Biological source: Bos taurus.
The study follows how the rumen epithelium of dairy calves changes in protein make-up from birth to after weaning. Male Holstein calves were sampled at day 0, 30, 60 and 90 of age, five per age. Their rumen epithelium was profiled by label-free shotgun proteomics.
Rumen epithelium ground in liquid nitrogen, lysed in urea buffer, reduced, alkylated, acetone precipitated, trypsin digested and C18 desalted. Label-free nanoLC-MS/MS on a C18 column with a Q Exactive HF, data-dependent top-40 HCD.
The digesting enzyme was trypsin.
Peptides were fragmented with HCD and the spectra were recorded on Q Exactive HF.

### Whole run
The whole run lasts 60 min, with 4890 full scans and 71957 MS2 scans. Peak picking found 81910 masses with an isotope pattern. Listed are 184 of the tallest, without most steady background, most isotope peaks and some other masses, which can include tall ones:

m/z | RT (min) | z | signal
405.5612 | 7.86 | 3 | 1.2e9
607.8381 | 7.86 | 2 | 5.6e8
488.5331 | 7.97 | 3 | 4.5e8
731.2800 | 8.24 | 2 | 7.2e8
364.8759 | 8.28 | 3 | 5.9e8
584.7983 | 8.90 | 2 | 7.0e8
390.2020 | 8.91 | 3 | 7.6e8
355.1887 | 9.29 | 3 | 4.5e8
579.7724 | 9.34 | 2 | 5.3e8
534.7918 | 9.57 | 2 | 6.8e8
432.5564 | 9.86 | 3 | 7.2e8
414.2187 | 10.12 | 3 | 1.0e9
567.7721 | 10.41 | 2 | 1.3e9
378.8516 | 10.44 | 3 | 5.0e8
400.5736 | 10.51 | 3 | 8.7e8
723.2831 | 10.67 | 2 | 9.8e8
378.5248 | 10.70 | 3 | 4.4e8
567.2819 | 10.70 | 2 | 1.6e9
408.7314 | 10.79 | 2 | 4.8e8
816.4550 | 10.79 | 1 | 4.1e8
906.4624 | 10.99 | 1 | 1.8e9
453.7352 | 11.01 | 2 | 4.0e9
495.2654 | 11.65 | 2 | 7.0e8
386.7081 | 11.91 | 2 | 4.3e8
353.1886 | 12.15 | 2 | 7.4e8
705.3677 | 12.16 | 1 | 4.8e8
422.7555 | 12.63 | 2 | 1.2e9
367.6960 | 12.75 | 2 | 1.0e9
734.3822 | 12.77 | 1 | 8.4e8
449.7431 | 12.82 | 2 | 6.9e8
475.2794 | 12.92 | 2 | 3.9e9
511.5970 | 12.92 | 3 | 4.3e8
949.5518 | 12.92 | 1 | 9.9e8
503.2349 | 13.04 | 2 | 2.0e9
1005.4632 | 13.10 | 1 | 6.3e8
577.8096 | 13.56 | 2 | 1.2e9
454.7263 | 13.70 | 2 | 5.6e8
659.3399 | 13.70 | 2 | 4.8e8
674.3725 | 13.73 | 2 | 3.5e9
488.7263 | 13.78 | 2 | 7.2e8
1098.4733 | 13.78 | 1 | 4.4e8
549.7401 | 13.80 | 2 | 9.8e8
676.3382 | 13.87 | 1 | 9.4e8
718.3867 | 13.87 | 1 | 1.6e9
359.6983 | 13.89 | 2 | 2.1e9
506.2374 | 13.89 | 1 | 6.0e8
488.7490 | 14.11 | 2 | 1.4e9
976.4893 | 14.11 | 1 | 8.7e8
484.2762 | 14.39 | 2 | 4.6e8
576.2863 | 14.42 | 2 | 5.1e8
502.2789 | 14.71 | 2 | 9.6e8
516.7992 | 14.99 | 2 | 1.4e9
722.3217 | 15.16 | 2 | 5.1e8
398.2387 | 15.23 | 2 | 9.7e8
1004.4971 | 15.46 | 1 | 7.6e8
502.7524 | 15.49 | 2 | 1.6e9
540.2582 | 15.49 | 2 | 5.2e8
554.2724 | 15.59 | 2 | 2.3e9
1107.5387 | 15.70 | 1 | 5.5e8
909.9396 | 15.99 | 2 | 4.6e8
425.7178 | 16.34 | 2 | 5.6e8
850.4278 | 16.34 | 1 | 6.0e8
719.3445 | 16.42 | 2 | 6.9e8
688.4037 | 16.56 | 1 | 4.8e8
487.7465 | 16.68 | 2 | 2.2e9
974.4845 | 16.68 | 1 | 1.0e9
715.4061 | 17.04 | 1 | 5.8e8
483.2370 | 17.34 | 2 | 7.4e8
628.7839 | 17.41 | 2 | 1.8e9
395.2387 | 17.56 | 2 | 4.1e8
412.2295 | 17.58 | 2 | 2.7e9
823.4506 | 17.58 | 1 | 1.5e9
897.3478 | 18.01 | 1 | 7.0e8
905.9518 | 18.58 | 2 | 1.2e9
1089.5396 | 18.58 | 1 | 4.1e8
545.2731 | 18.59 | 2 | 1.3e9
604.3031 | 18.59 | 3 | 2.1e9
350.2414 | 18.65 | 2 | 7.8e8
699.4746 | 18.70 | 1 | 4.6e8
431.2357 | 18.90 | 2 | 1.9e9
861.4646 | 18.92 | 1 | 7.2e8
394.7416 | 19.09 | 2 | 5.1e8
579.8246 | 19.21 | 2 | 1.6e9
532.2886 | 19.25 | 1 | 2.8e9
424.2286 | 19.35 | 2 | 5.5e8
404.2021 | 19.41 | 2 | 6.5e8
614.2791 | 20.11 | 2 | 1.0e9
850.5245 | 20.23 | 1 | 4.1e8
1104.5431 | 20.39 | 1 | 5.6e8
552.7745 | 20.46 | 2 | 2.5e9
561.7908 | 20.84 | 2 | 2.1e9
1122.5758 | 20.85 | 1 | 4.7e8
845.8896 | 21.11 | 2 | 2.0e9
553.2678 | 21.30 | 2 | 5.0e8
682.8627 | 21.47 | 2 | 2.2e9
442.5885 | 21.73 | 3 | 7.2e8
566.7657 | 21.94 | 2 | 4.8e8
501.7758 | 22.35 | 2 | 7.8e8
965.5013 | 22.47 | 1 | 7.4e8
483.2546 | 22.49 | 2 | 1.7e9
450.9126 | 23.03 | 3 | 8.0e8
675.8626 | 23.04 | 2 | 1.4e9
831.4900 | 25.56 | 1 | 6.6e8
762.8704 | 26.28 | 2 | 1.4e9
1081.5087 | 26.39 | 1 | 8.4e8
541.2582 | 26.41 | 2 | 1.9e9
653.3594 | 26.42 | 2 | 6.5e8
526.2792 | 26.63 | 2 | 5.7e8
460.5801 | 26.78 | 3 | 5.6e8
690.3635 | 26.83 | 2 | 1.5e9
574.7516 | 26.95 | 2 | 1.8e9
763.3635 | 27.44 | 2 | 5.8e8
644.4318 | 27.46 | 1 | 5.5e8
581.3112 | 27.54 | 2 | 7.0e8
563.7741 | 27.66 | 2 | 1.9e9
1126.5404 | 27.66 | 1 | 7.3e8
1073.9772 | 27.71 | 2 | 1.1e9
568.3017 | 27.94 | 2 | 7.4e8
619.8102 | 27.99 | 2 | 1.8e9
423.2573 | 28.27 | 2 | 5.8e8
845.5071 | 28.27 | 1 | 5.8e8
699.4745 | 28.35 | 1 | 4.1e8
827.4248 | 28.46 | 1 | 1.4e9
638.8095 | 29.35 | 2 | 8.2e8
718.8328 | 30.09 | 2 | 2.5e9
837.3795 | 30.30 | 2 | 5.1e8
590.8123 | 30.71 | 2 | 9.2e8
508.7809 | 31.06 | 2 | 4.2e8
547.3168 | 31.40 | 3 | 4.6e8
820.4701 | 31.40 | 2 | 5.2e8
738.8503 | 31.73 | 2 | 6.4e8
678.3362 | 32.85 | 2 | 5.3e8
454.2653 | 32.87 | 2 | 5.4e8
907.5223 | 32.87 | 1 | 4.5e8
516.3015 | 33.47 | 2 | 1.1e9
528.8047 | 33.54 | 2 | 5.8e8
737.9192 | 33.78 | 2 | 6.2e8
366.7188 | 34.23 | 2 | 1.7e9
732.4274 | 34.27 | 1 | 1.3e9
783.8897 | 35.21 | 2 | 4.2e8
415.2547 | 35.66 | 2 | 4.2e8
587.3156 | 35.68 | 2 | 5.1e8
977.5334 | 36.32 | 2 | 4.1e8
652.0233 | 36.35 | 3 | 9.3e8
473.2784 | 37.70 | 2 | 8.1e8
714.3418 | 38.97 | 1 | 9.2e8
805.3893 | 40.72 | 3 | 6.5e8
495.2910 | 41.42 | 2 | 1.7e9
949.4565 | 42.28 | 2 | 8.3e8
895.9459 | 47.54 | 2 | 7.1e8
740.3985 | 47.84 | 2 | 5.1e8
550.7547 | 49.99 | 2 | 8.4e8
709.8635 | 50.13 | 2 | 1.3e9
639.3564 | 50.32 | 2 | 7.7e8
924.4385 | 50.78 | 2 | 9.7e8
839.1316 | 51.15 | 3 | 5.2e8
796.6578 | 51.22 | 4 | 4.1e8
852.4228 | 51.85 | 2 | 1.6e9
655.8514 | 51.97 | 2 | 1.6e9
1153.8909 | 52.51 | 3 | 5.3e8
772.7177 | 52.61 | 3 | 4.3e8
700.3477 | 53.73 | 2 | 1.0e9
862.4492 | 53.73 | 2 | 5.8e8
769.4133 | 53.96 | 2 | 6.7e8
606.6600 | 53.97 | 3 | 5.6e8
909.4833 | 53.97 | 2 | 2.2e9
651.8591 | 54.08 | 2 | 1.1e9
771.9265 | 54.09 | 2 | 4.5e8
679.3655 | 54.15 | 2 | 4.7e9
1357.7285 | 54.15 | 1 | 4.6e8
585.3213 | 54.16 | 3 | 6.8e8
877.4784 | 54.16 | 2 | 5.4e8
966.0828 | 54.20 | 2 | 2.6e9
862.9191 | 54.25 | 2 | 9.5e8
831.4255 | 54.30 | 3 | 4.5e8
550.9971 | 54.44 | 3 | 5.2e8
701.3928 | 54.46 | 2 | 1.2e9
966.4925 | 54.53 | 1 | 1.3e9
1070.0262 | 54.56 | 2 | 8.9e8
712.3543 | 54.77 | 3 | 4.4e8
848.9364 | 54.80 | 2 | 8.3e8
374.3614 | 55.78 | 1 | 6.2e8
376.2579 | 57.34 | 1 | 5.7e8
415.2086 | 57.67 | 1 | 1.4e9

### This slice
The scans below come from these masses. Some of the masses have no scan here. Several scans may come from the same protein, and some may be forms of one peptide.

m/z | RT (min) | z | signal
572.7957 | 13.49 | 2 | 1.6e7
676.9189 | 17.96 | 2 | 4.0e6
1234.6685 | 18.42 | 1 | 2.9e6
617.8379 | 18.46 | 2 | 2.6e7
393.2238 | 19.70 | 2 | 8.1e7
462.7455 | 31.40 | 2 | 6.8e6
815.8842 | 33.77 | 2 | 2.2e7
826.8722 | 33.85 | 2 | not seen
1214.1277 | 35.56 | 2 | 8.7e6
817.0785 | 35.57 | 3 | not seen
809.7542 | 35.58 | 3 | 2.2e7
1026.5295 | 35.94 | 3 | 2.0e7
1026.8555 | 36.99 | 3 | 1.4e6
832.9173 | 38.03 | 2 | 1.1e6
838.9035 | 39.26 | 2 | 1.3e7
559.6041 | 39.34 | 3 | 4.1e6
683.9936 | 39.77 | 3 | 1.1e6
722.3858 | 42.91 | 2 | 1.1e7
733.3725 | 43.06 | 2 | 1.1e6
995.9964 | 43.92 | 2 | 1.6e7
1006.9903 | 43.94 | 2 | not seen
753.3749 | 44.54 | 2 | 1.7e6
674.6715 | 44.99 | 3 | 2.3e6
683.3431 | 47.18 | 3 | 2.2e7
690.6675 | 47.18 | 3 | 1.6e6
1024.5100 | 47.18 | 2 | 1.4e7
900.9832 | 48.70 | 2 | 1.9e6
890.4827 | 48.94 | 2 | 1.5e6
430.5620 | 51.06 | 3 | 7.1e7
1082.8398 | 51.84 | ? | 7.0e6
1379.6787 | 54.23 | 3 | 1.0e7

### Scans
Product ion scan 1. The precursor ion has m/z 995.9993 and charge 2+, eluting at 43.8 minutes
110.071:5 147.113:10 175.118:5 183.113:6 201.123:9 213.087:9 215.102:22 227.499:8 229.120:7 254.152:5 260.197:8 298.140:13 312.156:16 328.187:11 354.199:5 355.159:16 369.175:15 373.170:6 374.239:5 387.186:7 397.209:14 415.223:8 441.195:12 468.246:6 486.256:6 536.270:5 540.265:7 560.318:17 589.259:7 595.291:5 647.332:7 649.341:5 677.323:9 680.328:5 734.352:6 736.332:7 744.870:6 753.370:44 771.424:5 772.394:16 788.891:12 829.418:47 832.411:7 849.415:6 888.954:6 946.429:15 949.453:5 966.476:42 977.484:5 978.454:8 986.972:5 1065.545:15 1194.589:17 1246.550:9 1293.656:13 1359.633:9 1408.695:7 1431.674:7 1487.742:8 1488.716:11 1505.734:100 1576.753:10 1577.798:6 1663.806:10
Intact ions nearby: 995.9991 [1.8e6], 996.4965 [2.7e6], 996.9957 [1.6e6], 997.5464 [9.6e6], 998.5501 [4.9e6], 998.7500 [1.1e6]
Possible peptides:
1. VDLSAPDVEVHGPDWNLK | 99%
Source protein: AHNAK nucleoprotein (AHNAK, A0A3Q1NE82)
Identified fragments: 147.113 is y1+ +K; 260.197 is y2+ +L; 374.239 is y3+ +N; 560.318 is y4+ +W; 772.394 is y6+ +PD; 829.418 is y7+ +G; 966.476 is y8+ +H; 1065.545 is y9+ +V; 1194.589 is y10+ +E; 1293.656 is y11+ +V; 647.332 is y11++; 1408.695 is y12+ +D; 1505.734 is y13+ +P; 753.370 is y13++; 788.891 is y14++ +A; 1663.806 is y15+ +S; 832.411 is y15++; 888.954 is y16++ +L; 215.102 is b2+ +VD; 328.187 is b3+ +L; 415.223 is b4+ +S; 486.256 is b5+ +A; 1431.674 is b14+; 949.453 is y8-NH3+; 1488.716 is y13-NH3+; 397.209 is b4-H2O+; 468.246 is b5-H2O+; 680.328 is b7-H2O+; 183.113 is internal-LS-H2O; 201.123 is internal-LS; 213.087 is internal-PD; 229.120 is internal-DL; 312.156 is internal-PDV; 387.186 is internal-DLSA; 441.195 is internal-PDVE; 540.265 is internal-PDVEV; 677.323 is internal-PDVEVH; 110.071 is immonium H

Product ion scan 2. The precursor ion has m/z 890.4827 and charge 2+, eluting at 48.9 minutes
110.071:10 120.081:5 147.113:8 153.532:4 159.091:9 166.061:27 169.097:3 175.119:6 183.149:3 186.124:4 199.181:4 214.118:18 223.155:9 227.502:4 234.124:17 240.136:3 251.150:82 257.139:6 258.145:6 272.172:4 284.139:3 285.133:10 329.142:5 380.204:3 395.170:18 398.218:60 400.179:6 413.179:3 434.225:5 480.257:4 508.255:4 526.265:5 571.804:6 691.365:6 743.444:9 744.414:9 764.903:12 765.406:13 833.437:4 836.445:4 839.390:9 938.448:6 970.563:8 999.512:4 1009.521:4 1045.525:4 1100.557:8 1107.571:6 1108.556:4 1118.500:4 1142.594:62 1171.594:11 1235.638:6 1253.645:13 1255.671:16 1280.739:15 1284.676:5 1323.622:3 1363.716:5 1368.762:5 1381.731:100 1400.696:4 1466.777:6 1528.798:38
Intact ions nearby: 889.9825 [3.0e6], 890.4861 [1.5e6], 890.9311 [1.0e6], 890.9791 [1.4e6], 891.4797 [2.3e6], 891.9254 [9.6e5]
Possible peptides: no peptide assigned

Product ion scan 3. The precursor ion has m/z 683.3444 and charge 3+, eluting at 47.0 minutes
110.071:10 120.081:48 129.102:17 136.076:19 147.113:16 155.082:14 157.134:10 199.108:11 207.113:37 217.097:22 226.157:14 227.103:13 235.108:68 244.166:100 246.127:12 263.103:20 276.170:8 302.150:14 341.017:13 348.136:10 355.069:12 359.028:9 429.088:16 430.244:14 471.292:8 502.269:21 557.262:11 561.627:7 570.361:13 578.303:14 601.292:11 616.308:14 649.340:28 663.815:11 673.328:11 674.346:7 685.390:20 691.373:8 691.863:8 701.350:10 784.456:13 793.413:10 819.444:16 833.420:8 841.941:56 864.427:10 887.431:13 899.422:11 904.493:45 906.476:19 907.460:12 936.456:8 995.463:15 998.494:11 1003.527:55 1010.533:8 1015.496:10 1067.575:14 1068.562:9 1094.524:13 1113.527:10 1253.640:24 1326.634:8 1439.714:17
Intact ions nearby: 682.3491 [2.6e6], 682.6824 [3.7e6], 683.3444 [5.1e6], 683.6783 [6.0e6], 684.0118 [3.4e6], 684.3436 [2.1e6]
Possible peptides:
1. FSMPGFKGEGPEVDVNLPK | 99%
Source protein: AHNAK nucleoprotein (AHNAK, A0A3Q1NE82)
Identified fragments: 147.113 is y1+ +K; 244.166 is y2+ +P; 471.292 is y4+ +NL; 570.361 is y5+ +V; 685.390 is y6+ +D; 784.456 is y7+ +V; 1067.575 is y10+ +GPE; 1253.640 is y12+ +GE; 691.373 is y13++ +K; 793.413 is y15++ +GF; 841.941 is y16++ +P; 561.627 is y16+++; 907.460 is y17++ +M; 235.108 is b2+ +FS; 129.102 is y1-H2O+; 226.157 is y2-H2O+; 833.420 is y16-NH3++; 217.097 is b2-H2O+; 348.136 is b3-H2O+; 207.113 is a2+; 155.082 is internal-PG; 199.108 is internal-PE-CO; 227.103 is internal-PE; 276.170 is internal-FK; 302.150 is internal-PGF; 430.244 is internal-PGFK; 616.308 is internal-PGFKGE; 120.081 is immonium F

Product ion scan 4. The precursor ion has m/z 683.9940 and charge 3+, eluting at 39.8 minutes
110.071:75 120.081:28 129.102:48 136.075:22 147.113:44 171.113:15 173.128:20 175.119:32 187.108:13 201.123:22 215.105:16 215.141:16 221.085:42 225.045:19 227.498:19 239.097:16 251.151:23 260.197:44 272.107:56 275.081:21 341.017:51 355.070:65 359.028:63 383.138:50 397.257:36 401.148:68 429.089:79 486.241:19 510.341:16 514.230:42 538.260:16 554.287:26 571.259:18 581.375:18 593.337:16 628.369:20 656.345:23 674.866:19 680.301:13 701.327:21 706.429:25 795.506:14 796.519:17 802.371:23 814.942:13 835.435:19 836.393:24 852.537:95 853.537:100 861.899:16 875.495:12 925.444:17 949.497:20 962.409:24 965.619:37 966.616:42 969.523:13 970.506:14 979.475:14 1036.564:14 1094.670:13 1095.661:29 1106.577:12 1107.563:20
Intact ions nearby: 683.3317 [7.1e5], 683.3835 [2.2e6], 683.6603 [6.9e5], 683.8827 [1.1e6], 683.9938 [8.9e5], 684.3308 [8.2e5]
Possible peptides:
1. VDIDAPDVDVHGPDWHLK and a sodium ion in place of a proton (+21.982 Da), position not fixed by the fragments | 40%
Source protein: AHNAK nucleoprotein (AHNAK, A0A3Q1NE82), if the peptide is right
Identified fragments: 147.113 is y1+ +K; 260.197 is y2+ +L; 397.257 is y3+ +H; 861.899 is y15++; 215.105 is b2+ +VD; 962.409 is b9+; 129.102 is y1-H2O+; 187.108 is a2+; 110.071 is immonium H

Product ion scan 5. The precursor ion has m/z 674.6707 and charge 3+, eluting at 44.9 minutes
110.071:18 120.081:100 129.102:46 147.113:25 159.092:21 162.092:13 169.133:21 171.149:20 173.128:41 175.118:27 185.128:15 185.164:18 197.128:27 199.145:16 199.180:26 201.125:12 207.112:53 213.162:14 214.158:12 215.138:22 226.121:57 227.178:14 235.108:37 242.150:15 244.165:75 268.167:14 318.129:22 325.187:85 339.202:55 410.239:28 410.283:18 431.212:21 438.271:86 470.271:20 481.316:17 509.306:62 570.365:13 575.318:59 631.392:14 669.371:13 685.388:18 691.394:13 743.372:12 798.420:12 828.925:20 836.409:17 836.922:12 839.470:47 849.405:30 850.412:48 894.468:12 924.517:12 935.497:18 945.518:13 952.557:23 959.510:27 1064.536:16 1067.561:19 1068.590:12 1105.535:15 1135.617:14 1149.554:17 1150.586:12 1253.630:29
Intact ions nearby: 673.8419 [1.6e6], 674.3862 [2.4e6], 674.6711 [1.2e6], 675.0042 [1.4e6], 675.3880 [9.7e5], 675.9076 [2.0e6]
Possible peptides:
1. FSMAGFKGEGPEVDVNLPK | 90%
Source protein: AHNAK nucleoprotein (AHNAK, A0A3Q1NE82)
Identified fragments: 147.113 is y1+ +K; 244.165 is y2+ +P; 570.365 is y5+ +VNL; 685.388 is y6+ +D; 1067.561 is y10+; 1253.630 is y12+ +GE; 828.925 is y16++; 894.468 is y17++ +M; 235.108 is b2+ +FS; 129.102 is y1-H2O+; 207.112 is a2+; 325.187 is internal-NLP; 120.081 is immonium F

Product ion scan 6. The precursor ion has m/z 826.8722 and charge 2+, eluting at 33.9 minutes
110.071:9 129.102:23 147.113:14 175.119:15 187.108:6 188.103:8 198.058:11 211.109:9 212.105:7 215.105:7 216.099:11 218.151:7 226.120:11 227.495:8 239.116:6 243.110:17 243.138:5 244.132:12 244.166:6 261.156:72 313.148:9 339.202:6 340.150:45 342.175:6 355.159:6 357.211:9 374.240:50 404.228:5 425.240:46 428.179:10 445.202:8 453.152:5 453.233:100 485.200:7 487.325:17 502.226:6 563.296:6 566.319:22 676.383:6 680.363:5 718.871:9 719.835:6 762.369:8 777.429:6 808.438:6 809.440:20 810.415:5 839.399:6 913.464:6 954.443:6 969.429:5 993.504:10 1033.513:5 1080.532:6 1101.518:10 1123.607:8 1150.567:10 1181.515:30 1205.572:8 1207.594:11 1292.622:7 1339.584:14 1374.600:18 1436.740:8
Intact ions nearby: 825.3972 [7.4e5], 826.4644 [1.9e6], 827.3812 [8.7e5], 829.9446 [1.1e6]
Possible peptides:
1. VDVSAPDMSIEGPEGK with a sodium ion in place of a proton (+21.982 Da); the site is not settled | 40%
Source protein: AHNAK nucleoprotein (AHNAK, A0A3Q1NE82), if the peptide is right
Identified fragments: 147.113 is y1+ +K; 355.159 is y3+ +E(+21.98)G; 969.429 is y9+; 1181.515 is y11+ +PD; 1339.584 is y13+ +SA; 719.835 is y14++ +V; 215.105 is b2+ +VD; 129.102 is y1-H2O+; 187.108 is a2+

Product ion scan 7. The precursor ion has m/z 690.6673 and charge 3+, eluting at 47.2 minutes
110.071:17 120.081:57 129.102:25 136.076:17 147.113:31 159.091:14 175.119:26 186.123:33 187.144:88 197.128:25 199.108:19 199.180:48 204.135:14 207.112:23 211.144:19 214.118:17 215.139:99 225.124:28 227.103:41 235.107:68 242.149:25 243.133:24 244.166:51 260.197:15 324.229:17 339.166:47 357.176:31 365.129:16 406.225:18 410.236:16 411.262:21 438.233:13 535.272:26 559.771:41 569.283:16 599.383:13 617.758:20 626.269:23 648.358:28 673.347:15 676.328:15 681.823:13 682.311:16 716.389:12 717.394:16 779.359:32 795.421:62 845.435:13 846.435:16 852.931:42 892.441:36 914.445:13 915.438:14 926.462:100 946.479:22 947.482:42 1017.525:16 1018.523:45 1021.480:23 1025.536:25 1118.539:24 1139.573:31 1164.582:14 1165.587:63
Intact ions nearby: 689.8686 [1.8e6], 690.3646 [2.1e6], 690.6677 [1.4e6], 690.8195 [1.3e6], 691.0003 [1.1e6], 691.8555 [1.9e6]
Possible peptides:
1. FSMPGFKGEGPEVDVNLPK, carrying a sodium ion in place of a proton (+21.982 Da) at an undetermined site | 40%
Source protein: AHNAK nucleoprotein (AHNAK, A0A3Q1NE82), if the peptide is right
Identified fragments: 147.113 is y1+ +K; 244.166 is y2+ +P; 852.931 is y16++; 235.107 is b2+ +FS; 129.102 is y1-H2O+; 207.112 is a2+; 120.081 is immonium F

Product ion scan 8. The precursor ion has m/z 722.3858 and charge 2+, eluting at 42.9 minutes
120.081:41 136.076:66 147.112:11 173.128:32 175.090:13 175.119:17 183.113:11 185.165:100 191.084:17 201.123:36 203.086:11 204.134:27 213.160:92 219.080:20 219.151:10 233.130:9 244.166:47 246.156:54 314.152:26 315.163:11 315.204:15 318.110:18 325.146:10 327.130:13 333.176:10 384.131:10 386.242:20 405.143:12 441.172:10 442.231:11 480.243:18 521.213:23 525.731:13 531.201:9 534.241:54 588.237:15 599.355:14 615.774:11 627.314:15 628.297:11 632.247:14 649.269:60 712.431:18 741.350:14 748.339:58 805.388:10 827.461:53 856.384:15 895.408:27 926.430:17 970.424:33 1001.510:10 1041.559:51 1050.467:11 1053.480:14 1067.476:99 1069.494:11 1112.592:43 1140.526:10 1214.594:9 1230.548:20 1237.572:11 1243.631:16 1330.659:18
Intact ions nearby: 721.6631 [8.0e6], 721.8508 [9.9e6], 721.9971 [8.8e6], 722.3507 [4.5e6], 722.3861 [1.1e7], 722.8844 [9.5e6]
Possible peptides:
1. ISMADVDLNVAAPK | 90%
Source protein: AHNAK nucleoprotein (AHNAK, A0A3Q1NE82)
Identified fragments: 147.112 is y1+ +K; 244.166 is y2+ +P; 315.204 is y3+ +A; 386.242 is y4+ +A; 599.355 is y6+ +NV; 712.431 is y7+ +L; 827.461 is y8+ +D; 1041.559 is y10+ +DV; 1112.592 is y11+ +A; 1243.631 is y12+ +M; 1330.659 is y13+ +S; 201.123 is b2+ +IS; 183.113 is b2-H2O+; 314.152 is b3-H2O+; 173.128 is a2+; 318.110 is internal-MAD; 405.143 is internal-SMAD; 442.231 is internal-VDLN
Likely also present: VLYPNDNFFEGK (2+), giving 204.134 is y2+; 213.160 is b2+; 333.176 is y3+; 480.243 is y4+; 627.314 is y5+; 856.384 is y7+; 970.424 is y8+; 1067.476 is y9+; 1230.548 is y10+

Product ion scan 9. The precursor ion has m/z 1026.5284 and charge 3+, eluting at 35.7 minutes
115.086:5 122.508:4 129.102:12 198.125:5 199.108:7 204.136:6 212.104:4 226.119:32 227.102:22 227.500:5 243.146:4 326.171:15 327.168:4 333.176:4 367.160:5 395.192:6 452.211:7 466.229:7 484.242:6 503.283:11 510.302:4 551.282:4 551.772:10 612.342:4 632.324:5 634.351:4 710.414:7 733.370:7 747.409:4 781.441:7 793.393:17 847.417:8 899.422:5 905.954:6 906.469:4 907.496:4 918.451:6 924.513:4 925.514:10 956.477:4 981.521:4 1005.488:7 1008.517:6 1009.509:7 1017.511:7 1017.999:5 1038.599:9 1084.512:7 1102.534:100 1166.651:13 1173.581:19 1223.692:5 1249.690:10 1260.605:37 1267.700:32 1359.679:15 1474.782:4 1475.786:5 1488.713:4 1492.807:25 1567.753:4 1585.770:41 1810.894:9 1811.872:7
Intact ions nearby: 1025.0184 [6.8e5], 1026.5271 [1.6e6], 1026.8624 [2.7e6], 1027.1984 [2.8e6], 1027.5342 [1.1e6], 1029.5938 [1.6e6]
Possible peptides:
1. GGKPGLTVAGSIQTPQPEVSAPSANTEGLEGK | 99%
Source protein: AHNAK nucleoprotein (AHNAK, A0A3Q1NE82)
Identified fragments: 204.136 is y2+ +GK; 333.176 is y3+ +E; 503.283 is y5+ +GL; 632.324 is y6+ +E; 733.370 is y7+ +T; 847.417 is y8+ +N; 918.451 is y9+ +A; 1005.488 is y10+ +S; 1102.534 is y11+ +P; 551.772 is y11++; 1173.581 is y12+ +A; 1260.605 is y13+ +S; 1359.679 is y14+ +V; 1488.713 is y15+ +E; 1585.770 is y16+ +P; 793.393 is y16++; 1810.894 is y18+ +PQ; 905.954 is y18++; 956.477 is y19++ +T; 243.146 is b3+ +GGK; 510.302 is b6+ +PGL; 710.414 is b8+ +TV; 925.514 is b11+ +AGS; 1038.599 is b12+ +I; 1166.651 is b13+ +Q; 1267.700 is b14+ +T; 634.351 is b14++; 1492.807 is b16+ +PQ; 129.102 is y1-H2O+; 1084.512 is y11-H2O+; 1567.753 is y16-H2O+; 226.119 is b3-NH3+; 907.496 is b11-H2O+; 1249.690 is b14-H2O+; 1474.782 is b16-H2O+; 1475.786 is b16-NH3+; 199.108 is internal-TP; 227.102 is internal-PE; 326.171 is internal-PEV; 327.168 is internal-QTP; 452.211 is internal-PQPE; 484.242 is internal-PEVSA; 551.282 is internal-PQPEV

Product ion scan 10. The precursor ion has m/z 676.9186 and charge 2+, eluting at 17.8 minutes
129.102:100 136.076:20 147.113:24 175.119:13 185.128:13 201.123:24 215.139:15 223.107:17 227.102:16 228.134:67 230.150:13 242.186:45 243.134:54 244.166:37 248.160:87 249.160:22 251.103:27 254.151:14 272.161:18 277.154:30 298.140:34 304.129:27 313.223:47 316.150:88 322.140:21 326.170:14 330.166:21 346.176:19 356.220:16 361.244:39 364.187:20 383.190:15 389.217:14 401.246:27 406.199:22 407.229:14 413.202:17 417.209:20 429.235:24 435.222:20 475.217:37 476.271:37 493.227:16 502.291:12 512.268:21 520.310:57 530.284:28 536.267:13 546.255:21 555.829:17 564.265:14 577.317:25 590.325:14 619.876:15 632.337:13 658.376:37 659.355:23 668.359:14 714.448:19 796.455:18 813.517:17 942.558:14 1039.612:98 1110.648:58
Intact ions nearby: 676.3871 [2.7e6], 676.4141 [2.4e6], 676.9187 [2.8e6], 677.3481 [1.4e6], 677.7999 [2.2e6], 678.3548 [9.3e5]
Possible peptides:
1. IKAPEVTIQKPK at M+1 | 99%
Source protein: AHNAK nucleoprotein (AHNAK, A0A3Q1NE82)
Identified fragments: 147.113 is y1+ +K; 244.166 is y2+ +P; 714.448 is y6+; 813.517 is y7+ +V; 942.558 is y8+ +E; 1039.612 is y9+ +P; 520.310 is y9++; 1110.648 is y10+ +A; 555.829 is y10++; 619.876 is y11++ +K; 242.186 is b2+ +IK; 313.223 is b3+ +A; 129.102 is y1-H2O+; 298.140 is internal-APE; 326.170 is internal-PEV; 330.166 is internal-EVT; 668.359 is internal-PEVTIQ

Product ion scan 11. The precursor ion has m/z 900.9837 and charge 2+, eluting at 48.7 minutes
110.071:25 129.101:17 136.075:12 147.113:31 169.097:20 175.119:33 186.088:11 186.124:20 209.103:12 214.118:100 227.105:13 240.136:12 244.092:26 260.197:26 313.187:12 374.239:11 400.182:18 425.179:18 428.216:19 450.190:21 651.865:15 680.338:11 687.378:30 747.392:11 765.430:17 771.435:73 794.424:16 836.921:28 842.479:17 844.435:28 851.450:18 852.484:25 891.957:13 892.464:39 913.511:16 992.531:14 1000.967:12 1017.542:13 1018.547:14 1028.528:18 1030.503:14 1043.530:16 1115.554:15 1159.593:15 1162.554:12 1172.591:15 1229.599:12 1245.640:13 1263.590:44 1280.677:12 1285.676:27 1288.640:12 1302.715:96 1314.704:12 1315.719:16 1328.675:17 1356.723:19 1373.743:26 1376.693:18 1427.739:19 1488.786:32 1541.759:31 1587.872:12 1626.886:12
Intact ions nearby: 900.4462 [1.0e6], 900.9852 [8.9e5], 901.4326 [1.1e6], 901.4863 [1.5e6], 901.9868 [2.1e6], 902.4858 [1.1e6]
Possible peptides: no confident match

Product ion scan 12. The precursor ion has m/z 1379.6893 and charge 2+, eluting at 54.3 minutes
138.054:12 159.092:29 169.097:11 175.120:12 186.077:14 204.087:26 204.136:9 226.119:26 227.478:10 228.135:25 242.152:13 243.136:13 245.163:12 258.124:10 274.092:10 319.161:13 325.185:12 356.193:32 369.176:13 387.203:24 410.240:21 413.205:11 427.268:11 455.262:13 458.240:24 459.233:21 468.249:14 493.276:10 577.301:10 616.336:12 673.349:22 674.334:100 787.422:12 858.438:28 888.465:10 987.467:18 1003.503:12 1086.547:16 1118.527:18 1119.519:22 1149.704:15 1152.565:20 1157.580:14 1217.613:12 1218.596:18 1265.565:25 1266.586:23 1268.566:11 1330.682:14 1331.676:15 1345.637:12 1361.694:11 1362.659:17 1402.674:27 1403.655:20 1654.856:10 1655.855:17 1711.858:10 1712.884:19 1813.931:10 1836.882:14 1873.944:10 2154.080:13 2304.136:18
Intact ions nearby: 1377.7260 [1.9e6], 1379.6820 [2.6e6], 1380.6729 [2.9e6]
Possible peptides:
1. GGIQVPGVDVSSFLGGMAVEGQGPSLDGK | 99%
Source protein: AHNAK nucleoprotein (AHNAK, A0A3Q1NE82)
Identified fragments: 204.136 is y2+ +GK; 319.161 is y3+ +D; 616.336 is y6+ +PSL; 673.349 is y7+ +G; 858.438 is y9+ +GQ; 987.467 is y10+ +E; 1086.547 is y11+ +V; 1157.580 is y12+ +A; 1345.637 is y14+ +GM; 1402.674 is y15+ +G; 1836.882 is y19+; 2304.136 is y24+; 1152.565 is y24++; 228.135 is b3+ +GGI; 356.193 is b4+ +Q; 455.262 is b5+ +V; 1654.856 is b18-H2O+; 427.268 is a5+; 325.185 is internal-QVP; 369.176 is internal-PGVD; 413.205 is internal-PSLD; 468.249 is internal-PGVDV; 1655.855 is b18-H2O+ iso1

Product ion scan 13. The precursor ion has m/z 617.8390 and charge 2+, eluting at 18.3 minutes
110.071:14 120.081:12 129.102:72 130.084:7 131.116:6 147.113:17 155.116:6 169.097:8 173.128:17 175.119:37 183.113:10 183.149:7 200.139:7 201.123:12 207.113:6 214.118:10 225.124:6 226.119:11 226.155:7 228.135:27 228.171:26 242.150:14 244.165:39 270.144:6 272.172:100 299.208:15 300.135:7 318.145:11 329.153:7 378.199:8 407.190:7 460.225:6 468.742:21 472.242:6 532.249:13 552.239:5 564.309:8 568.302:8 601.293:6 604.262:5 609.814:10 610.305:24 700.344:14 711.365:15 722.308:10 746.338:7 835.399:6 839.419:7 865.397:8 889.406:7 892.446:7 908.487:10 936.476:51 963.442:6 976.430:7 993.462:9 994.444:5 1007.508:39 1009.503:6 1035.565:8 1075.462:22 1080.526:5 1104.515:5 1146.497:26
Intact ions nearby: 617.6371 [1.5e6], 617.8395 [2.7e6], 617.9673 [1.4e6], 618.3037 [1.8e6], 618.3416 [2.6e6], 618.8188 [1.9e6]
Possible peptides:
1. VKAPQFSVSGSK | 99%
Source protein: AHNAK nucleoprotein (AHNAK, A0A3Q1NE82)
Identified fragments: 147.113 is y1+ +K; 378.199 is y4+ +SGS; 564.309 is y6+ +SV; 711.365 is y7+ +F; 839.419 is y8+ +Q; 936.476 is y9+ +P; 468.742 is y9++; 1007.508 is y10+ +A; 568.302 is y11++ +K; 228.171 is b2+ +VK; 299.208 is b3+ +A; 129.102 is y1-H2O+; 130.084 is y1-NH3+; 460.225 is y9-NH3++; 120.081 is immonium F

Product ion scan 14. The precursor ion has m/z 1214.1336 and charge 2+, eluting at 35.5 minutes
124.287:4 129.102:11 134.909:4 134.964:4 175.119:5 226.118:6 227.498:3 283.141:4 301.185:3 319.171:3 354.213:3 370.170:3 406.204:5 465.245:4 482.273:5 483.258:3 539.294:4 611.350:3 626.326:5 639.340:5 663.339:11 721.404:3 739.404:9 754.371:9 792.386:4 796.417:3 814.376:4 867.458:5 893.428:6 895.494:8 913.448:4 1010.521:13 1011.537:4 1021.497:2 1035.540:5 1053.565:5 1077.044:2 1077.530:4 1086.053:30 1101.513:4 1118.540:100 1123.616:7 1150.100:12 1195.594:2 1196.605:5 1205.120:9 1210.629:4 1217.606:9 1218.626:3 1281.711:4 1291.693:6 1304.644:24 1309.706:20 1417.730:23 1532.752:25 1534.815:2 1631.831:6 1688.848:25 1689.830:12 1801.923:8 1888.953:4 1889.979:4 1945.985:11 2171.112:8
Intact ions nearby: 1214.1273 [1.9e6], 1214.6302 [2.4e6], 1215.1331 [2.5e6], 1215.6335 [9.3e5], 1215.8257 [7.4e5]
Possible peptides:
1. GAKPQGSLGVDISVPQTEGSISGSR | 99%
Source protein: AHNAK nucleoprotein (AHNAK, A0A3Q1NE82)
Identified fragments: 175.119 is y1+ +R; 319.171 is y3+ +GS; 406.204 is y4+ +S; 663.339 is y7+ +GSI; 792.386 is y8+ +E; 893.428 is y9+ +T; 1021.497 is y10+ +Q; 1118.540 is y11+ +P; 1217.606 is y12+ +V; 1304.644 is y13+ +S; 1417.730 is y14+ +I; 1532.752 is y15+ +D; 1631.831 is y16+ +V; 1688.848 is y17+ +G; 1801.923 is y18+ +L; 1888.953 is y19+ +S; 1945.985 is y20+ +G; 2171.112 is y22+ +PQ; 1086.053 is y22++; 1150.100 is y23++ +K; 354.213 is b4+; 482.273 is b5+ +Q; 539.294 is b6+ +G; 626.326 is b7+ +S; 739.404 is b8+ +L; 796.417 is b9+ +G; 895.494 is b10+ +V; 1010.521 is b11+ +D; 1123.616 is b12+ +I; 1210.629 is b13+ +S; 1309.706 is b14+ +V; 1534.815 is b16+ +PQ; 1011.537 is b21++; 1101.513 is y11-NH3+; 1077.044 is y22-H2O++; 1077.530 is y22-NH3++; 465.245 is b5-NH3+; 721.404 is b8-H2O+; 1291.693 is b14-H2O+; 1281.711 is a14+; 1205.120 is parent-H2O++; 226.118 is internal-PQ; 283.141 is internal-PQG; 370.170 is internal-PQGS; 483.258 is internal-PQGSL

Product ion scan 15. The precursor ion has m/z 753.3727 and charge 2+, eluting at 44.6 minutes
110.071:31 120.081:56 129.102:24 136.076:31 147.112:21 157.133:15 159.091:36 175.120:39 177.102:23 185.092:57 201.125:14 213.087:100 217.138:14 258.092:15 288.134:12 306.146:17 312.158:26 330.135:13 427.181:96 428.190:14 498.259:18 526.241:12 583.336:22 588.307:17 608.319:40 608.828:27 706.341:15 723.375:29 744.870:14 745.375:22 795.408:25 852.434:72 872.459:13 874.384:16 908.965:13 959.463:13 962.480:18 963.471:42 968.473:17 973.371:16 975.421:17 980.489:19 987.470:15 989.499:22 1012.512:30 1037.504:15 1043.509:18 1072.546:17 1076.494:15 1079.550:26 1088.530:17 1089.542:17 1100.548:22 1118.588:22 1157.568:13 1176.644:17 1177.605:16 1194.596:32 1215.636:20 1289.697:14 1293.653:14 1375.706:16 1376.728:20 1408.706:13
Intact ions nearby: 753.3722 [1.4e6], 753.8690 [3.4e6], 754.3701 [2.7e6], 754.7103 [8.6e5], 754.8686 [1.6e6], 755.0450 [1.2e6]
Possible peptides:
1. PDVDVQGPDWHLK | 99%
Source protein: AHNAK nucleoprotein (AHNAK, A0A3Q1NE82)
Identified fragments: 147.112 is y1+ +K; 583.336 is y4+ +WHL; 795.408 is y6+ +PD; 852.434 is y7+ +G; 980.489 is y8+ +Q; 1079.550 is y9+ +V; 1194.596 is y10+ +D; 1293.653 is y11+ +V; 1408.706 is y12+ +D; 213.087 is b2+ +PD; 312.158 is b3+ +V; 427.181 is b4+ +D; 526.241 is b5+ +V; 129.102 is y1-H2O+; 962.480 is y8-H2O+; 963.471 is y8-NH3+; 185.092 is a2+; 744.870 is parent-NH3++; 110.071 is immonium H; 159.091 is immonium W; 745.375 is parent-NH3++ iso1

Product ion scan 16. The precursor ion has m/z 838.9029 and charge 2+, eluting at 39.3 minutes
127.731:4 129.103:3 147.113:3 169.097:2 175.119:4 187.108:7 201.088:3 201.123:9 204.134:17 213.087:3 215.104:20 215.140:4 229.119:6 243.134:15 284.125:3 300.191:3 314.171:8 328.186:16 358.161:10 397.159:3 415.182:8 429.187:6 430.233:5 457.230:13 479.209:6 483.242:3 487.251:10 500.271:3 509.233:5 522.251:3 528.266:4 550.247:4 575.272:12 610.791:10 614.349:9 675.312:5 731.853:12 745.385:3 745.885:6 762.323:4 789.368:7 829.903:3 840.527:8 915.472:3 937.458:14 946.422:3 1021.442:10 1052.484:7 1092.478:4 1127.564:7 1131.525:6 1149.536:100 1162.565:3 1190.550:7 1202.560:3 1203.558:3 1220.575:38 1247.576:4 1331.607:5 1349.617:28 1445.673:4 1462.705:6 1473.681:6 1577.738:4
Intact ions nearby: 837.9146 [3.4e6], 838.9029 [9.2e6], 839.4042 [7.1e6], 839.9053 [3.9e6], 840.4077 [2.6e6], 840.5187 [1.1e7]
Possible peptides:
1. VDIEAPDVSLEGPEGK, carrying a sodium ion in place of a proton (+21.982 Da) at an undetermined site | 90%
Source protein: AHNAK nucleoprotein (AHNAK, A0A3Q1NE82)
Identified fragments: 147.113 is y1+ +K; 204.134 is y2+ +G; 430.233 is y4+ +PE; 487.251 is y5+ +G; 915.472 is y9+; 1052.484 is y10+ +D(+21.98); 1149.536 is y11+ +P; 575.272 is y11++; 1220.575 is y12+ +A; 610.791 is y12++; 1349.617 is y13+ +E; 675.312 is y13++; 1462.705 is y14+ +I; 731.853 is y14++; 1577.738 is y15+ +D; 789.368 is y15++; 215.104 is b2+ +VD; 328.186 is b3+ +I; 457.230 is b4+ +E; 528.266 is b5+ +A; 762.323 is b7+ +PD(+21.98); 1190.550 is b11+; 1247.576 is b12+ +G; 1473.681 is b14+ +PE; 129.103 is y1-H2O+; 1131.525 is y11-H2O+; 1202.560 is y12-H2O+; 1203.558 is y12-NH3+; 1331.607 is y13-H2O+; 1445.673 is y14-NH3+; 187.108 is a2+; 300.191 is a3+; 500.271 is a5+; 1162.565 is a11+; 829.903 is parent-H2O++; 169.097 is internal-AP; 201.088 is internal-EA; 201.123 is internal-SL; 215.140 is internal-IE-CO; 229.119 is internal-DI; 243.134 is internal-IE; 284.125 is internal-EGP; 314.171 is internal-IEA; 358.161 is internal-DIE

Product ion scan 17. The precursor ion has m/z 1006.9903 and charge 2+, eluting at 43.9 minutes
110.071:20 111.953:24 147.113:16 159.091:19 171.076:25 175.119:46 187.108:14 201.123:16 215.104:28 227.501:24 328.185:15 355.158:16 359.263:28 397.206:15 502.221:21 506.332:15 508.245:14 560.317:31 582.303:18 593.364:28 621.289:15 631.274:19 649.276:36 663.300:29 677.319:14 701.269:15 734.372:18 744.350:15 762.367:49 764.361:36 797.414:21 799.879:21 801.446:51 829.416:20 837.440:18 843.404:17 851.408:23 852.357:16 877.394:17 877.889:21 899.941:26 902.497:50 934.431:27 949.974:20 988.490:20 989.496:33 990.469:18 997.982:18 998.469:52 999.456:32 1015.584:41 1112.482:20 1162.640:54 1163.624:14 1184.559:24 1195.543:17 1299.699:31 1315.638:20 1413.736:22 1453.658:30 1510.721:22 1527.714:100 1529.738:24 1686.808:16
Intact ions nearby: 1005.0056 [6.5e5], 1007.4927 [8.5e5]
Relative to scan 1, this peptide measures about 21.98 Da heavier. Shared peaks include scan 1's b2+, b3+, y1+, y4+ and y7+. Shifted by that mass, divided by the ion's charge: that scan's b14+ to 1453.658, y11+ to 1315.638, y13+ to 1527.714, y13++ to 764.361, y14++ to 799.879.
Possible peptides:
1. VDLSAPDVEVHGPDWNLK with a sodium ion in place of a proton (+21.982 Da) (unlocalised) | 90%
Source protein: AHNAK nucleoprotein (AHNAK, A0A3Q1NE82)
Identified fragments: 147.113 is y1+ +K; 560.317 is y4+ +WNL; 829.416 is y7+ +GPD; 1315.638 is y11+; 1527.714 is y13+ +PD; 764.361 is y13++; 799.879 is y14++ +A; 843.404 is y15++ +S; 899.941 is y16++ +L; 215.104 is b2+ +VD; 328.185 is b3+ +L; 797.414 is b8+; 1184.559 is b11+ +E(+21.98)VH; 621.289 is b12++ +G; 1453.658 is b14+ +PD; 877.394 is b16++ +WN; 397.206 is b4-H2O+; 187.108 is a2+; 997.982 is parent-H2O++; 998.469 is parent-NH3++; 110.071 is immonium H; 159.091 is immonium W; 877.889 is b16++ iso1

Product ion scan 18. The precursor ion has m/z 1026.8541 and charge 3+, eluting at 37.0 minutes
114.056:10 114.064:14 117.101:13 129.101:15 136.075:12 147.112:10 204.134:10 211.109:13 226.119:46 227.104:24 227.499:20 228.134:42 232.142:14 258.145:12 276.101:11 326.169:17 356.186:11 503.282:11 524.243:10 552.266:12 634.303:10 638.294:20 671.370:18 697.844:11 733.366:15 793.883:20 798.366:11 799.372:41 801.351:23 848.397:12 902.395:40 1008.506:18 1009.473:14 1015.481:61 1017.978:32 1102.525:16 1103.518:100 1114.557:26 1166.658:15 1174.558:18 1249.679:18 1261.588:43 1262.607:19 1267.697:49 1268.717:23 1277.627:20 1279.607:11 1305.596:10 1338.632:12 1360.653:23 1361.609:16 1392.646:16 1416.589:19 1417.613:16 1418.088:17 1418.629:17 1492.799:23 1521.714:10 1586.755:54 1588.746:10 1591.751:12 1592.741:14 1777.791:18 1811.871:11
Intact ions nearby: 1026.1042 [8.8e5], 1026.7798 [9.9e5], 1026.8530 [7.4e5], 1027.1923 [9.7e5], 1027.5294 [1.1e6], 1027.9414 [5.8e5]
Against scan 9, this peptide measures about 0.98 Da heavier. Recurring here: that scan's b13+, b14+, b16+, y2+, y5+ and y7+. Shifted by that mass, divided by the ion's charge: that scan's y8+ to 848.397, y11+ to 1103.518, y11++ to 552.266, y12+ to 1174.558, y13+ to 1261.588.
Possible peptides:
1. GGKPGLTVAGSIQTPQPEVSAPSAN(+0.98)TEGLEGK | 90%
Source protein: AHNAK nucleoprotein (AHNAK, A0A3Q1NE82)
Identified fragments: 147.112 is y1+ +K; 204.134 is y2+ +G; 503.282 is y5+ +GLE; 733.366 is y7+ +TE; 848.397 is y8+ +N(+0.98); 1103.518 is y11+ +PSA; 552.266 is y11++; 1174.558 is y12+ +A; 1261.588 is y13+ +S; 1360.653 is y14+ +V; 1586.755 is y16+ +PE; 793.883 is y16++; 1811.871 is y18+ +PQ; 1166.658 is b13+; 1267.697 is b14+ +T; 1492.799 is b16+ +PQ; 129.101 is y1-H2O+; 902.395 is y9-NH3+; 226.119 is b3-NH3+; 1249.679 is b14-H2O+; 228.134 is internal-VAG; 258.145 is internal-GSI; 326.169 is internal-PEV

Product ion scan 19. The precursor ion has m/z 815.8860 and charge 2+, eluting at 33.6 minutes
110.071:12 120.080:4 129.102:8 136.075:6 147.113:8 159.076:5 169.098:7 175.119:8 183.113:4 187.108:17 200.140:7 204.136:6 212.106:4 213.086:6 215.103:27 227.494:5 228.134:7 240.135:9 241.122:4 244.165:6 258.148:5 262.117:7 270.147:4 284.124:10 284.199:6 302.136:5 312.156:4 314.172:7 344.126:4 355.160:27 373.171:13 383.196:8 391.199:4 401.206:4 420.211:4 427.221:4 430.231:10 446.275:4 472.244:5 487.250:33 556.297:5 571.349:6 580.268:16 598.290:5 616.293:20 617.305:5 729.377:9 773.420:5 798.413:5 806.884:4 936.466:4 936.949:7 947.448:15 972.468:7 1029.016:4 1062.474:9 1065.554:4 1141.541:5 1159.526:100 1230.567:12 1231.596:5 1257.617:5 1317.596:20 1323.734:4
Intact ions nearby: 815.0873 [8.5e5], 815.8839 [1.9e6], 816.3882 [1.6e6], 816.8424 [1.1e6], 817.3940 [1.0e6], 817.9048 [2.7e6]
Possible peptides:
1. VDVSAPDMSIEGPEGK | 99%
Source protein: AHNAK nucleoprotein (AHNAK, A0A3Q1NE82)
Identified fragments: 147.113 is y1+ +K; 204.136 is y2+ +G; 430.231 is y4+ +PE; 487.250 is y5+ +G; 616.293 is y6+ +E; 729.377 is y7+ +I; 947.448 is y9+ +MS; 1062.474 is y10+ +D; 1159.526 is y11+ +P; 580.268 is y11++; 1230.567 is y12+ +A; 1317.596 is y13+ +S; 215.103 is b2+ +VD; 314.172 is b3+ +V; 401.206 is b4+ +S; 472.244 is b5+ +A; 129.102 is y1-H2O+; 598.290 is y6-H2O+; 383.196 is b4-H2O+; 187.108 is a2+; 806.884 is parent-H2O++; 159.076 is internal-SA; 169.098 is internal-AP; 213.086 is internal-PD; 284.124 is internal-APD; 302.136 is internal-DVS; 344.126 is internal-PDM; 373.171 is internal-DVSA

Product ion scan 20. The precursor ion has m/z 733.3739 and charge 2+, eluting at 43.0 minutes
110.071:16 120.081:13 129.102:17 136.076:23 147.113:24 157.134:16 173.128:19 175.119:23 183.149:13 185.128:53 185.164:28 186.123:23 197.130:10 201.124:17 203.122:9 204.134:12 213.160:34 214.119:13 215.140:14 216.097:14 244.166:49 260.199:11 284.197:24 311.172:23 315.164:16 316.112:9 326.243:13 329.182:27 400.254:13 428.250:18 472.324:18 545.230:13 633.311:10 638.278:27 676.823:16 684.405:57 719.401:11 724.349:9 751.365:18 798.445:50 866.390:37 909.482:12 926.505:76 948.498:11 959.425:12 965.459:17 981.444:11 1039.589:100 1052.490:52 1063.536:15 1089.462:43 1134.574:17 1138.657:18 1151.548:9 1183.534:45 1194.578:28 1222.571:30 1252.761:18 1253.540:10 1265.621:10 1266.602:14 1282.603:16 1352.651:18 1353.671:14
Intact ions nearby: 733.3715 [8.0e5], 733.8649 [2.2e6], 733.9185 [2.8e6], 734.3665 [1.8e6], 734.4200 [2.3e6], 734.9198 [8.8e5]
Relative to scan 8, this peptide measures about 21.98 Da heavier. Shared peaks include that scan's b2+, y1+ and y2+. Shifted by that mass: that scan's y10+ to 1063.536, y11+ to 1134.574, y12+ to 1265.621, y13+ to 1352.651.
Possible peptides:
1. ISMADVDLNVAAPK plus a sodium ion in place of a proton (+21.982 Da), site not determined | 90%
Source protein: AHNAK nucleoprotein (AHNAK, A0A3Q1NE82)
Identified fragments: 147.113 is y1+ +K; 244.166 is y2+ +P; 948.498 is y9+; 1063.536 is y10+ +D; 1134.574 is y11+ +A; 1265.621 is y12+ +M; 633.311 is y12++; 1352.651 is y13+ +S; 676.823 is y13++; 201.124 is b2+ +IS; 981.444 is b9+; 1151.548 is b11+ +VA; 1222.571 is b12+ +A; 129.102 is y1-H2O+; 173.128 is a2+; 1194.578 is a12+

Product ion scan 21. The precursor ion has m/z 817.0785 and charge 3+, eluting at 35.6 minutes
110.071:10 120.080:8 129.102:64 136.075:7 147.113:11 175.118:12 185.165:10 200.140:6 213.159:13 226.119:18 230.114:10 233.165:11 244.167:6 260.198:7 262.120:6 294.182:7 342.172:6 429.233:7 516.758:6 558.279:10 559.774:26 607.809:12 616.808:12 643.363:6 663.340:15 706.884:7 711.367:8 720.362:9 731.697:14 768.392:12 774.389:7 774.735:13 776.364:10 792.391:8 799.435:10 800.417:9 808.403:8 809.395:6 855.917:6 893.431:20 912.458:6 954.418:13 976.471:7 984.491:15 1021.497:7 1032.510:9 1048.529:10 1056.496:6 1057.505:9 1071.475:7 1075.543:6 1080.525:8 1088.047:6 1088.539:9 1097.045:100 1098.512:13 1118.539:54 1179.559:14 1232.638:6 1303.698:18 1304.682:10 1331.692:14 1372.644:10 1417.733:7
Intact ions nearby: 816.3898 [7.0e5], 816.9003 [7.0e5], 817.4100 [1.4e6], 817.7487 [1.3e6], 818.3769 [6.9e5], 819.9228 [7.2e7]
Relative to scan 14, this peptide measures about 21.96 Da heavier. Shared peaks include scan 14's y1+, y7+, y8+, y9+, y10+, y11+ and y14+. Shifted by that mass, divided by the ion's charge: scan 14's b14+ to 1331.692, y22++ to 1097.045.
Possible peptides:
1. GAKPQGSLGVDISVPQTEGSISGSR with a sodium ion in place of a proton (+21.982 Da) (unlocalised) | 90%
Source protein: AHNAK nucleoprotein (AHNAK, A0A3Q1NE82)
Identified fragments: 175.118 is y1+ +R; 663.340 is y7+; 792.391 is y8+ +E; 893.431 is y9+ +T; 1021.497 is y10+ +Q; 1118.539 is y11+ +P; 559.774 is y11++; 1417.733 is y14+ +ISV; 855.917 is y17++ +GVD(+21.98); 912.458 is y18++ +L; 984.491 is y20++ +GS; 1048.529 is y21++ +Q; 1097.045 is y22++ +P; 731.697 is y22+++; 1032.510 is b11+; 516.758 is b11++; 1232.638 is b13+ +IS; 616.808 is b13++; 1331.692 is b14+ +V; 774.389 is y8-H2O+; 1088.047 is y22-H2O++; 1088.539 is y22-NH3++; 120.080 is b3-H2O++; 607.809 is b13-H2O++; 1057.505 is b22-NH3++; 1303.698 is a14+; 200.140 is internal-AK; 226.119 is internal-PQ; 230.114 is internal-QT

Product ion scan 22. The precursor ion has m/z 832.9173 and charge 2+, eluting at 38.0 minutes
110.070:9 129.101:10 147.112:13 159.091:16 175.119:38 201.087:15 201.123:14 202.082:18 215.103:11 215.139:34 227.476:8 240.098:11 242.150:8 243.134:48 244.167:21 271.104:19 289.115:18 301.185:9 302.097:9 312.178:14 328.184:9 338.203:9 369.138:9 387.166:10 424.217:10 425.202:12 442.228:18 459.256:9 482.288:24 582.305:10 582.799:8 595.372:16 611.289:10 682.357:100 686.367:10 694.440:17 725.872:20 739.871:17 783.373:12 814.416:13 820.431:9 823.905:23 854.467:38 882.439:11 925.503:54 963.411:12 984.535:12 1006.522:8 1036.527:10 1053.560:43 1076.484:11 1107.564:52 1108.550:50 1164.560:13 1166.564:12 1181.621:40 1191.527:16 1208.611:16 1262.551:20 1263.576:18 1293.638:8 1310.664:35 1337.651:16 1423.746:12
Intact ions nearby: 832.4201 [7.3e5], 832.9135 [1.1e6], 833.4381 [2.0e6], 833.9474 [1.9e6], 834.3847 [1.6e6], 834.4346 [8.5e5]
Possible peptides:
1. VDIETPSLEGTVTGPK, carrying a sodium ion in place of a proton (+21.982 Da) at an undetermined site | 90%
Source protein: AHNAK nucleoprotein (AHNAK, A0A3Q1NE82)
Identified fragments: 147.112 is y1+ +K; 244.167 is y2+ +P; 301.185 is y3+ +G; 1107.564 is y11+; 1208.611 is y12+ +T; 1337.651 is y13+ +E; 725.872 is y14++ +I; 783.373 is y15++ +D; 215.103 is b2+ +VD; 328.184 is b3+ +I; 1164.560 is b11+; 129.101 is y1-H2O+; 823.905 is parent-H2O++

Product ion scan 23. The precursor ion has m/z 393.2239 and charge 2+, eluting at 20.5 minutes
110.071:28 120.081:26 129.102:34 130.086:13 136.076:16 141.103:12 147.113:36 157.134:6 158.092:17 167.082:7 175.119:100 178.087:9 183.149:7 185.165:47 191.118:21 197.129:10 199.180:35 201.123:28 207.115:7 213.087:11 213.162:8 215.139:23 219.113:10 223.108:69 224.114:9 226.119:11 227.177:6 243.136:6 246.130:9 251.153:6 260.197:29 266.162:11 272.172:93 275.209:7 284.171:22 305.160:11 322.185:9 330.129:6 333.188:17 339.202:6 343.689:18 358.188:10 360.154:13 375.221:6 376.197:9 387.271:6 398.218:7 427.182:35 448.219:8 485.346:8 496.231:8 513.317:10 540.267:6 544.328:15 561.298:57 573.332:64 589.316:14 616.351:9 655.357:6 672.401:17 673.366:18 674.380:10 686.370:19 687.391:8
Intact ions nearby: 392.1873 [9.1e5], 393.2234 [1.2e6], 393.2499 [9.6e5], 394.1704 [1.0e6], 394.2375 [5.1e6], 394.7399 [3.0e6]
Possible peptides:
1. VPDVDIK | 90%
Source protein: AHNAK nucleoprotein (AHNAK, A0A3Q1NE82)
Identified fragments: 147.113 is y1+ +K; 260.197 is y2+ +I; 375.221 is y3+ +D; 589.316 is y5+ +DV; 686.370 is y6+ +P; 343.689 is y6++; 197.129 is b2+ +VP; 129.102 is y1-H2O+; 130.086 is y1-NH3+

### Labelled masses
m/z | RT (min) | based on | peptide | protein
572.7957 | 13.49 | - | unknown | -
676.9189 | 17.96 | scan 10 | IKAPEVTIQKPK at M+1 | AHNAK
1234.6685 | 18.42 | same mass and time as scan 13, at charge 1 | VKAPQFSVSGSK | AHNAK
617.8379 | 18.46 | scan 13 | VKAPQFSVSGSK | AHNAK
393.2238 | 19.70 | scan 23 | VPDVDIK | AHNAK
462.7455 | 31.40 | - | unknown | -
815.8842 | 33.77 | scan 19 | VDVSAPDMSIEGPEGK | AHNAK
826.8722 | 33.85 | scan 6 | VDVSAPDMSIEGPEGK plus a sodium ion in place of a proton (+21.982 Da), site not determined (only a guess) | AHNAK, if the peptide is right
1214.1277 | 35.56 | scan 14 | GAKPQGSLGVDISVPQTEGSISGSR | AHNAK
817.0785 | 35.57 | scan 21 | GAKPQGSLGVDISVPQTEGSISGSR + a sodium ion in place of a proton (+21.982 Da) (site open) | AHNAK
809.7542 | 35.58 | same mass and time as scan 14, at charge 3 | GAKPQGSLGVDISVPQTEGSISGSR | AHNAK
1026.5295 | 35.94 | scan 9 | GGKPGLTVAGSIQTPQPEVSAPSANTEGLEGK | AHNAK
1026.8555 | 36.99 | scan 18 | GGKPGLTVAGSIQTPQPEVSAPSAN(+0.98)TEGLEGK | AHNAK
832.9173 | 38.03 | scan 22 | VDIETPSLEGTVTGPK + a sodium ion in place of a proton (+21.982 Da) (site open) | AHNAK
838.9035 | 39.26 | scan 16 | VDIEAPDVSLEGPEGK with a sodium ion in place of a proton (+21.982 Da); the site is not settled | AHNAK
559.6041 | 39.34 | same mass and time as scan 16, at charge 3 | VDIEAPDVSLEGPEGK + a sodium ion in place of a proton (+21.982 Da) (site open) | AHNAK
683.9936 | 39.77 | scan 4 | VDIDAPDVDVHGPDWHLK and a sodium ion in place of a proton (+21.982 Da), position not fixed by the fragments (only a guess) | AHNAK, if the peptide is right
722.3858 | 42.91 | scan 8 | ISMADVDLNVAAPK | AHNAK
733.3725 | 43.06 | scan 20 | ISMADVDLNVAAPK plus a sodium ion in place of a proton (+21.982 Da), site not determined | AHNAK
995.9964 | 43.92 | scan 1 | VDLSAPDVEVHGPDWNLK | AHNAK
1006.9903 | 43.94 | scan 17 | VDLSAPDVEVHGPDWNLK, carrying a sodium ion in place of a proton (+21.982 Da) at an undetermined site | AHNAK
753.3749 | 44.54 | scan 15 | PDVDVQGPDWHLK | AHNAK
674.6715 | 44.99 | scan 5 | FSMAGFKGEGPEVDVNLPK | AHNAK
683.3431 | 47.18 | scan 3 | FSMPGFKGEGPEVDVNLPK | AHNAK
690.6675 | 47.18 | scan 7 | FSMPGFKGEGPEVDVNLPK plus a sodium ion in place of a proton (+21.982 Da), site not determined (only a guess) | AHNAK, if the peptide is right
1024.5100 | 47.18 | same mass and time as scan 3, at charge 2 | FSMPGFKGEGPEVDVNLPK | AHNAK
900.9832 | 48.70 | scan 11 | unknown | -
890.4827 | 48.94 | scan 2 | unknown | -
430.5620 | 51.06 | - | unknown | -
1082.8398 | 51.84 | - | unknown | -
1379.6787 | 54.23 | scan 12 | GGIQVPGVDVSSFLGGMAVEGQGPSLDGK | AHNAK

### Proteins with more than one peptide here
- Scans 1, 3, 5, 8, 9, 10, 12, 13, 14, 15, 16, 17, 18, 19, 20, 21, 22 and 23: 14 peptides of AHNAK nucleoprotein (AHNAK, A0A3Q1NE82). These scans cover residues 273-301, 340-371, 390-414, 436-447, 490-501, 543-558, 571-584, 738-750, 787-802, 887-905, 982-999, 1164-1179, 1228-1234 and 1264-1282 of its 5640 residues. Scans 4, 6 and 7 may belong here too.